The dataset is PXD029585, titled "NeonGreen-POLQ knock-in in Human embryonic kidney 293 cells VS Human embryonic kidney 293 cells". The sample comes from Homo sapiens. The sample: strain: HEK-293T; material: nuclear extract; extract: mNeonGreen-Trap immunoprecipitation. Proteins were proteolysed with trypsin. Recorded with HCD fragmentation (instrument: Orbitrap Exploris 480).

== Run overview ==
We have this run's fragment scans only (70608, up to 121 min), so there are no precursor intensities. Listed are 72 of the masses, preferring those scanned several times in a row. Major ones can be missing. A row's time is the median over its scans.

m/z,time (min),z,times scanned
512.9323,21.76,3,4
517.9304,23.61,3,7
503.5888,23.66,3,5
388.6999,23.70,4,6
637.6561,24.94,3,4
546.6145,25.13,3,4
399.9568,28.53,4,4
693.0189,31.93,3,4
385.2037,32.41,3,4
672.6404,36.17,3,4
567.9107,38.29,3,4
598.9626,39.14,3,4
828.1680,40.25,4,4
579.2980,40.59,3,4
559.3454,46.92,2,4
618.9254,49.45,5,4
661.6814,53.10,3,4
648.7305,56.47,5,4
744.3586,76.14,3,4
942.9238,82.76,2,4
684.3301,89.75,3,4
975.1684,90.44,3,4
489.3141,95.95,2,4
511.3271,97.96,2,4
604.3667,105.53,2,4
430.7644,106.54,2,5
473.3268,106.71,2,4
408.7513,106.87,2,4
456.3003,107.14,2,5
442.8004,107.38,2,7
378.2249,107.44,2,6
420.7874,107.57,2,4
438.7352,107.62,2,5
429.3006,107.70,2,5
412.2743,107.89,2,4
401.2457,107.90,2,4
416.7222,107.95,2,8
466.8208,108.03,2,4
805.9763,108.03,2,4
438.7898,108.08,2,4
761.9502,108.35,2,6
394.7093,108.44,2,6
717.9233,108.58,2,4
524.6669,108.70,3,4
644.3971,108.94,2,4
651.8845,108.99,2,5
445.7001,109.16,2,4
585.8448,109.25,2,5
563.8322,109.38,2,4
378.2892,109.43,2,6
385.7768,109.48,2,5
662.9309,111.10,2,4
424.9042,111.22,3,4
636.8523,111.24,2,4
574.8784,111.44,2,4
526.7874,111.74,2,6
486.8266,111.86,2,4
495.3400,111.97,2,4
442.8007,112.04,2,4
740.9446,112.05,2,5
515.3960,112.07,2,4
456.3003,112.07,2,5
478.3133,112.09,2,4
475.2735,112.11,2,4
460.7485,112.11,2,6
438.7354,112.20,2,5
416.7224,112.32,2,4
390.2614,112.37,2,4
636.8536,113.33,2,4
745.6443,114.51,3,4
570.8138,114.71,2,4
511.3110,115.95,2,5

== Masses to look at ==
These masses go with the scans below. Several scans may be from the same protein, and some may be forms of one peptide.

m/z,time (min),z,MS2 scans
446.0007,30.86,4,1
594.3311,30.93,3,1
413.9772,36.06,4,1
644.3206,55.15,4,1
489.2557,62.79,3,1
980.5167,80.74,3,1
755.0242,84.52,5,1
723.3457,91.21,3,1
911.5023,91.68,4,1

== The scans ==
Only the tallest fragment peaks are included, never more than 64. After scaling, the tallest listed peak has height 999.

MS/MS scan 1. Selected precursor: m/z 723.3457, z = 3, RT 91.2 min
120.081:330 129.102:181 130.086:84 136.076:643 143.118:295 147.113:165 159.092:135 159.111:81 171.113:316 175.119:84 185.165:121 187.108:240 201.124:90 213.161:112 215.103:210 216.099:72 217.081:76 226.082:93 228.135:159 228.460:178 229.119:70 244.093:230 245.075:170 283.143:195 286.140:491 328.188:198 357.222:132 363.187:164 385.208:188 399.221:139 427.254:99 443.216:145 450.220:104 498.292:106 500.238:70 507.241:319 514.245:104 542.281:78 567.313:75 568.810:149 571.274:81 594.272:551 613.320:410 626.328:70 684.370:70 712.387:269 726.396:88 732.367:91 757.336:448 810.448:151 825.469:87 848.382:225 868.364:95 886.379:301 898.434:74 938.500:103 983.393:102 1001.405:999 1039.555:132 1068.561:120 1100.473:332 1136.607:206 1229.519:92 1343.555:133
Peak assignments:
- y1-H2O, 129.102
- y1-NH3, 130.086
- Imm-Y, 136.076
- a2, 143.118
- y1, 147.113
- b2, 171.113
- int(VL-CO), 185.165
- int(DV-CO), 187.108
- int(LD-CO), 201.124
- int(VL), 213.161
- int(DV), 215.103
- int(NE-CO), 216.099
- int(SE), 217.081
- int(NE-H2O), 226.082
- int(LN), 228.135
- int(LD), 229.119
- int(NE), 244.093
- int(DE), 245.075
- b3, 286.140
- int(DVL), 328.188
- y3, 363.187
- b4, 385.208
- int(ADVL), 399.221
- int(VLDV), 427.254
- int(DVLD), 443.216
- y4, 450.220
- b5, 498.292
- y5, 507.241
- y6, 594.272
- b6, 613.320
- b7, 712.387
- y7, 757.336
- b8, 825.469
- y8-H2O, 868.364
- y8, 886.379
- y9-H2O, 983.393
- y9, 1001.405
- b10, 1068.561
- y10, 1100.473
- y11, 1229.519
- y12, 1343.555
Match: VADVLDVLNEVDEYSGSSEK (0.99)
Protein: Breast cancer type 1 susceptibility protein (BRCA1, P38398)

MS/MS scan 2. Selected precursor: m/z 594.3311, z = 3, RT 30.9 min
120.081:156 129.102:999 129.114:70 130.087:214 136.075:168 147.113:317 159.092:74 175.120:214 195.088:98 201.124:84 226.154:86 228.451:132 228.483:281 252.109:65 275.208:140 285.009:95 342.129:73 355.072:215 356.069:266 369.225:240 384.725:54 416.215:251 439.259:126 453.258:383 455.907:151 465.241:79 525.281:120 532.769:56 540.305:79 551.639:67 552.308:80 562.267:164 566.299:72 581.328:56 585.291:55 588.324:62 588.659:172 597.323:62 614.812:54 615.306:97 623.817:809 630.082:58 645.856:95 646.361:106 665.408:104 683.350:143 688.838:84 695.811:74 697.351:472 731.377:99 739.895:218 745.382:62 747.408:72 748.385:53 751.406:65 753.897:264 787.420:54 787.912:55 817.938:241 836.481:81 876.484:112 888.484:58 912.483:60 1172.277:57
Peak assignments:
- Imm-F, 120.081
- y1-H2O, 129.102
- a1, 129.114
- y1-NH3, 130.087
- y1, 147.113
- y2, 275.208
- int(PED), 342.129
- b7²⁺, 384.725
- b8²⁺, 453.258
- b10²⁺, 566.299
- prec-H2O³⁺, 588.324
- prec-NH3³⁺, 588.659
- b11-H2O²⁺, 614.812
- b11-NH3²⁺, 615.306
- b11²⁺, 623.817
- b12-NH3²⁺, 688.838
- b12²⁺, 697.351
- b13-NH3²⁺, 745.382
- b13²⁺, 753.897
- b14²⁺, 817.938
- y7, 876.484
- b8-NH3, 888.484
Match: RRPTSGLHPEDFIKK (0.99)
Protein: Breast cancer type 1 susceptibility protein (BRCA1, P38398)

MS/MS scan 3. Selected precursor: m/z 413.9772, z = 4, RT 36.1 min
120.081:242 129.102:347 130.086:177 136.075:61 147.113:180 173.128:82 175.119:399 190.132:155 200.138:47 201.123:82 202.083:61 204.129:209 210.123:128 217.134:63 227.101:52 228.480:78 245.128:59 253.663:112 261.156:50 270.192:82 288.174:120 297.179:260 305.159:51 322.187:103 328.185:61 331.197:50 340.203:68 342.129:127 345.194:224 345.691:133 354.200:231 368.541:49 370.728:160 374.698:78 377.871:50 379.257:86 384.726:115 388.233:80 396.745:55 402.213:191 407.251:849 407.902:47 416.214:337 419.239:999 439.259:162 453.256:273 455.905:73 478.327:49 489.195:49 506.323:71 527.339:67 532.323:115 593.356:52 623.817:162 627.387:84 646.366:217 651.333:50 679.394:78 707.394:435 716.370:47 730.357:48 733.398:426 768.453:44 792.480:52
Against scan 2, the neutral mass is about 128.09 Da lighter. Shared peaks include that scan's b7²⁺, b8²⁺, b11²⁺ and y1.
Peak assignments:
- Imm-F, 120.081
- y1-H2O, 129.102
- y1-NH3, 130.086
- y1, 147.113
- b6²⁺, 328.185
- y6²⁺, 374.698
- b10³⁺, 377.871
- b7²⁺, 384.726
- b11³⁺, 416.214
- b8²⁺, 453.256
- b11²⁺, 623.817
- y5, 651.333
- b7, 768.453
Match: RRPTSGLHPEDFIK (0.99)
Protein: Breast cancer type 1 susceptibility protein (BRCA1, P38398)
Further peaks fit a co-eluting peptide: RLHVSNIPFR (3+), giving y1 175.119, b2 270.192, y2 322.187, b3 407.251, y3 419.239, b4 506.323, y4 532.323, y5 646.366, b6 707.394, y6 733.398

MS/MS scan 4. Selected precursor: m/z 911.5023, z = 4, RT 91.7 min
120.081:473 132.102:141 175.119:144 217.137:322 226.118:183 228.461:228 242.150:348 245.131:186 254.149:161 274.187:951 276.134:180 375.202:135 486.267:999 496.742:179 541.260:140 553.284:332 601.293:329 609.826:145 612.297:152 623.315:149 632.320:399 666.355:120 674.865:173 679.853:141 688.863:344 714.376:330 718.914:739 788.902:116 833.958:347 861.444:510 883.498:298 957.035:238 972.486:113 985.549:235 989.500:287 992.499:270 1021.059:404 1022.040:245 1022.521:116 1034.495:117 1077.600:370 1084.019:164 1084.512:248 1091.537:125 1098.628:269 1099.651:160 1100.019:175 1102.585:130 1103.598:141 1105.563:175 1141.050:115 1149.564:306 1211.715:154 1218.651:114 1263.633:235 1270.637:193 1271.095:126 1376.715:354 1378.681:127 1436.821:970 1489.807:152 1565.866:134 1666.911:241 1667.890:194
Peak assignments:
- Imm-F, 120.081
- int(PQ), 226.118
- int(QI), 242.150
- b3-H2O, 254.149
- int(GAF), 276.134
- int(GAFV), 375.202
- b12-H2O²⁺, 623.315
- b12²⁺, 632.320
- b13-H2O²⁺, 679.853
- b13²⁺, 688.863
- y12²⁺, 718.914
- y14²⁺, 833.958
- y15²⁺, 883.498
- y16²⁺, 957.035
- y8, 985.549
- y18²⁺, 1021.059
- y19²⁺, 1077.600
- y9, 1098.628
- y10, 1211.715
- b12, 1263.633
- b13, 1376.715
- y12, 1436.821
- b14, 1489.807
- y13, 1565.866
- y14, 1666.911
Match: ASLPNLSHVTENLIIGAFVTEPQIIQERPLTNK (0.90)
Protein: Breast cancer type 1 susceptibility protein (BRCA1, P38398)

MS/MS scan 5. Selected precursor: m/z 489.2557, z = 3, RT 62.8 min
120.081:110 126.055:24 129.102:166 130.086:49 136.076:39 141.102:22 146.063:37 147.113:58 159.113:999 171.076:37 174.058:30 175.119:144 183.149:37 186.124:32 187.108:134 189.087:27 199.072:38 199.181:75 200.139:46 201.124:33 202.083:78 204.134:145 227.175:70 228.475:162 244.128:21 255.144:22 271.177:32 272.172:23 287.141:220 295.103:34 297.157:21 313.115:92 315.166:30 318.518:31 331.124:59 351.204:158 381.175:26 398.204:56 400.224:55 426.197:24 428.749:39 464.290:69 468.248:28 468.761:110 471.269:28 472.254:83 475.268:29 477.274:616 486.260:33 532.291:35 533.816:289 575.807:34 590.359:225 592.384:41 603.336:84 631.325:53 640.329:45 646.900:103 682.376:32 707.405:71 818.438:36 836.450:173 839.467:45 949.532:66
Peak assignments:
- Imm-F, 120.081
- y1-H2O, 129.102
- y1-NH3, 130.086
- y1, 147.113
- a2, 159.113
- y2-H2O, 186.124
- b2, 187.108
- y2, 204.134
- int(SNI-H2O), 297.157
- int(ESN-H2O), 313.115
- int(SNI), 315.166
- int(ESN), 331.124
- y3, 351.204
- y4, 464.290
- y8²⁺, 475.268
- y9²⁺, 532.291
- y10²⁺, 575.807
- y5, 592.384
- y11-H2O²⁺, 631.325
- y11²⁺, 640.329
- y6, 707.405
- y7-H2O, 818.438
- y7, 836.450
- y8, 949.532
Match: SVESNIEDKIFGK (0.99)
Protein: Breast cancer type 1 susceptibility protein (BRCA1, P38398)

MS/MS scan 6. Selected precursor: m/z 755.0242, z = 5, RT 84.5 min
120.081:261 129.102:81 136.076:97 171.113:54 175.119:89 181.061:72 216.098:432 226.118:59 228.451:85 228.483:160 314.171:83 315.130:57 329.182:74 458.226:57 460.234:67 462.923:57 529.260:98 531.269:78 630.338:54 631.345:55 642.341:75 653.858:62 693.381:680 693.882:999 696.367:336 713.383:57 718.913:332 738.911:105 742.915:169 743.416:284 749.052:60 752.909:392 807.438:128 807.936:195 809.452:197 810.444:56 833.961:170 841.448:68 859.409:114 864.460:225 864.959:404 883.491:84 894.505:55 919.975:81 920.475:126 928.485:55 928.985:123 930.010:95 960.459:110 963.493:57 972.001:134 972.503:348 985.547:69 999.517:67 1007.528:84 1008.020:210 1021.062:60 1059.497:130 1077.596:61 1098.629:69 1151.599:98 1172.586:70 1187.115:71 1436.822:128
Compared with scan 4, this peptide measures about 128.10 Da heavier. Recurring here: scan 4's y8, y9, y12, y12²⁺, y14²⁺, y15²⁺, y18²⁺ and y19²⁺. Shifted by that mass, divided by the ion's charge: scan 4's b12²⁺ to 696.367 (b13²⁺ here), b13²⁺ to 752.909 (b14²⁺ here).
Peak assignments:
- Imm-F, 120.081
- y1-H2O, 129.102
- y8³⁺, 329.182
- int(TENL), 458.226
- b12-H2O²⁺, 630.338
- b13²⁺, 696.367
- y12²⁺, 718.913
- b14²⁺, 752.909
- b15²⁺, 809.452
- y14²⁺, 833.961
- y15²⁺, 883.491
- b17²⁺, 894.505
- b18²⁺, 930.010
- y8, 985.547
- y18²⁺, 1021.062
- y19²⁺, 1077.596
- y9, 1098.629
- y12, 1436.822
Match: KASLPNLSHVTENLIIGAFVTEPQIIQERPLTNK (0.90)
Protein: Breast cancer type 1 susceptibility protein (BRCA1, P38398)

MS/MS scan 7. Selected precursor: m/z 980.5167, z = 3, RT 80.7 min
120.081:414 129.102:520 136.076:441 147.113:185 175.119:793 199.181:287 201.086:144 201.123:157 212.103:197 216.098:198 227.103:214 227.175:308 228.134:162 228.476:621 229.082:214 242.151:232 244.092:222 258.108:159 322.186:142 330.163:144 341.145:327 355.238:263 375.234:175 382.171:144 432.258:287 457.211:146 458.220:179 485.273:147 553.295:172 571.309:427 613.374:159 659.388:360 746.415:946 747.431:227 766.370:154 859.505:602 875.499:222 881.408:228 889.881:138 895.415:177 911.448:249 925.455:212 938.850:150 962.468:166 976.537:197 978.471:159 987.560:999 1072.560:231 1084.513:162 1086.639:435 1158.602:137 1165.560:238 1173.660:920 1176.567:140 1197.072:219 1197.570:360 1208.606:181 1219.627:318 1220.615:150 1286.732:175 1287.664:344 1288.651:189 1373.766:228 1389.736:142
Peak assignments:
- y1, 175.119
- a2, 199.181
- int(SL), 201.123
- int(NP), 212.103
- int(QS), 216.098
- int(EP), 227.103
- b2, 227.175
- int(VQ), 228.134
- int(LQ), 242.151
- int(EN), 244.092
- int(QE), 258.108
- int(PEN), 341.145
- b3, 355.238
- y3, 375.234
- y4, 432.258
- y9-H2O²⁺, 485.273
- b5-H2O, 553.295
- b5, 571.309
- y6, 659.388
- y7, 746.415
- y8, 859.505
- b8, 911.448
- y9, 987.560
- y10, 1086.639
- y11, 1173.660
- b11, 1208.606
- y12, 1286.732
- y13, 1373.766
Match: LLQSEPENPSLQETSLSVQLSNLGTVR (0.99)
Protein: Breast cancer type 1 susceptibility protein (BRCA1, P38398)

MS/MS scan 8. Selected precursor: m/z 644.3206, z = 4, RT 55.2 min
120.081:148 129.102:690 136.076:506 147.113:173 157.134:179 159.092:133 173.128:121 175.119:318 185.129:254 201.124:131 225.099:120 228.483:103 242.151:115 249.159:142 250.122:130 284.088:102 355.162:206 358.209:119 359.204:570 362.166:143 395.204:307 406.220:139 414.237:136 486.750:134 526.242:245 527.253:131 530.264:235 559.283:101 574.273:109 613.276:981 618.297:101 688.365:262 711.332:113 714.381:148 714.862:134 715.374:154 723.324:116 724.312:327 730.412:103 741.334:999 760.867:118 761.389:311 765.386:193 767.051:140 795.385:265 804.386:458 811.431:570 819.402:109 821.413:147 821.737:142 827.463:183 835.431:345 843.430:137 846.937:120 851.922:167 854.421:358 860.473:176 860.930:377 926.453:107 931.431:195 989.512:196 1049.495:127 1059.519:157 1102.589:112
Peak assignments:
- Imm-Y, 136.076
- int(SI-CO), 173.128
- y1, 175.119
- int(SI), 201.124
- int(IQ), 242.151
- b3-NH3, 355.162
- y6-H2O²⁺, 362.166
- y3, 395.204
- y4, 526.242
- y5, 613.276
- b12²⁺, 711.332
- y6-H2O, 723.324
- y6-NH3, 724.312
- y6, 741.334
- b13²⁺, 760.867
- b14-H2O²⁺, 795.385
- b14²⁺, 804.386
- b15-H2O²⁺, 851.922
- y7, 854.421
- b15²⁺, 860.930
- b9, 1049.495
Match: KENNSPEHLKDEVSIIQSMGYR (0.90)
Protein: Breast cancer type 1 susceptibility protein (BRCA1, P38398)

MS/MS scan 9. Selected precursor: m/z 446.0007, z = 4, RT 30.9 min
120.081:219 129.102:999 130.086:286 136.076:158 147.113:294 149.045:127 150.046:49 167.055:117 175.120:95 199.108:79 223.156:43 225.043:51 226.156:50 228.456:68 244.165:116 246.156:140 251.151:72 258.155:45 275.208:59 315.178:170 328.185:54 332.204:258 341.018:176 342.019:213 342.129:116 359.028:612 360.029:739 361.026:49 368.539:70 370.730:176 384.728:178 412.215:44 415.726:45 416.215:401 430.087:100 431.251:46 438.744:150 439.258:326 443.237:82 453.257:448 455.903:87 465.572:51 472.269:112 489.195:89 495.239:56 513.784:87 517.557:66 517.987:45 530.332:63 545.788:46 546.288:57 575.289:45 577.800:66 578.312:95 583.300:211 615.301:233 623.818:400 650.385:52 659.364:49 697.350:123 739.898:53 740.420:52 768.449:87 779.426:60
The same neutral mass as scan 2, at another charge and at about the same time. Shared peaks include that scan's b7²⁺, b8²⁺, b11²⁺, b12²⁺, y1 and y2.
Peak assignments:
- Imm-F, 120.081
- y1-H2O, 129.102
- y1-NH3, 130.086
- y1, 147.113
- y2, 275.208
- b6²⁺, 328.185
- int(PED), 342.129
- b7²⁺, 384.728
- b11³⁺, 416.215
- y7²⁺, 438.744
- b8²⁺, 453.257
- int(PEDF), 489.195
- b11-NH3²⁺, 615.301
- b11²⁺, 623.818
- y5, 650.385
- b12²⁺, 697.350
- b7, 768.449
- y6, 779.426
Match: RRPTSGLHPEDFIKK (0.99)
Protein: Breast cancer type 1 susceptibility protein (BRCA1, P38398)

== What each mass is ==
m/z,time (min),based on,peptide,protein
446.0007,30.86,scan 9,RRPTSGLHPEDFIKK,BRCA1
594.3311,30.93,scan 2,RRPTSGLHPEDFIKK,BRCA1
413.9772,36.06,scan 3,RRPTSGLHPEDFIK,BRCA1
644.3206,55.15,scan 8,KENNSPEHLKDEVSIIQSMGYR,BRCA1
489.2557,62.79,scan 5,SVESNIEDKIFGK,BRCA1
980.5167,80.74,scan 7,LLQSEPENPSLQETSLSVQLSNLGTVR,BRCA1
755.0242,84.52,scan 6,KASLPNLSHVTENLIIGAFVTEPQIIQERPLTNK,BRCA1
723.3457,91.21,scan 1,VADVLDVLNEVDEYSGSSEK,BRCA1
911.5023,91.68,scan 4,ASLPNLSHVTENLIIGAFVTEPQIIQERPLTNK,BRCA1

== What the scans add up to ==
- Scans 1, 2, 3, 4, 5, 6, 7, 8 and 9: 8 peptides of Breast cancer type 1 susceptibility protein (BRCA1, P38398). These scans cover residues 110-131, 137-163, 409-428, 451-463, 468-501 and 506-520 of its 1863 residues.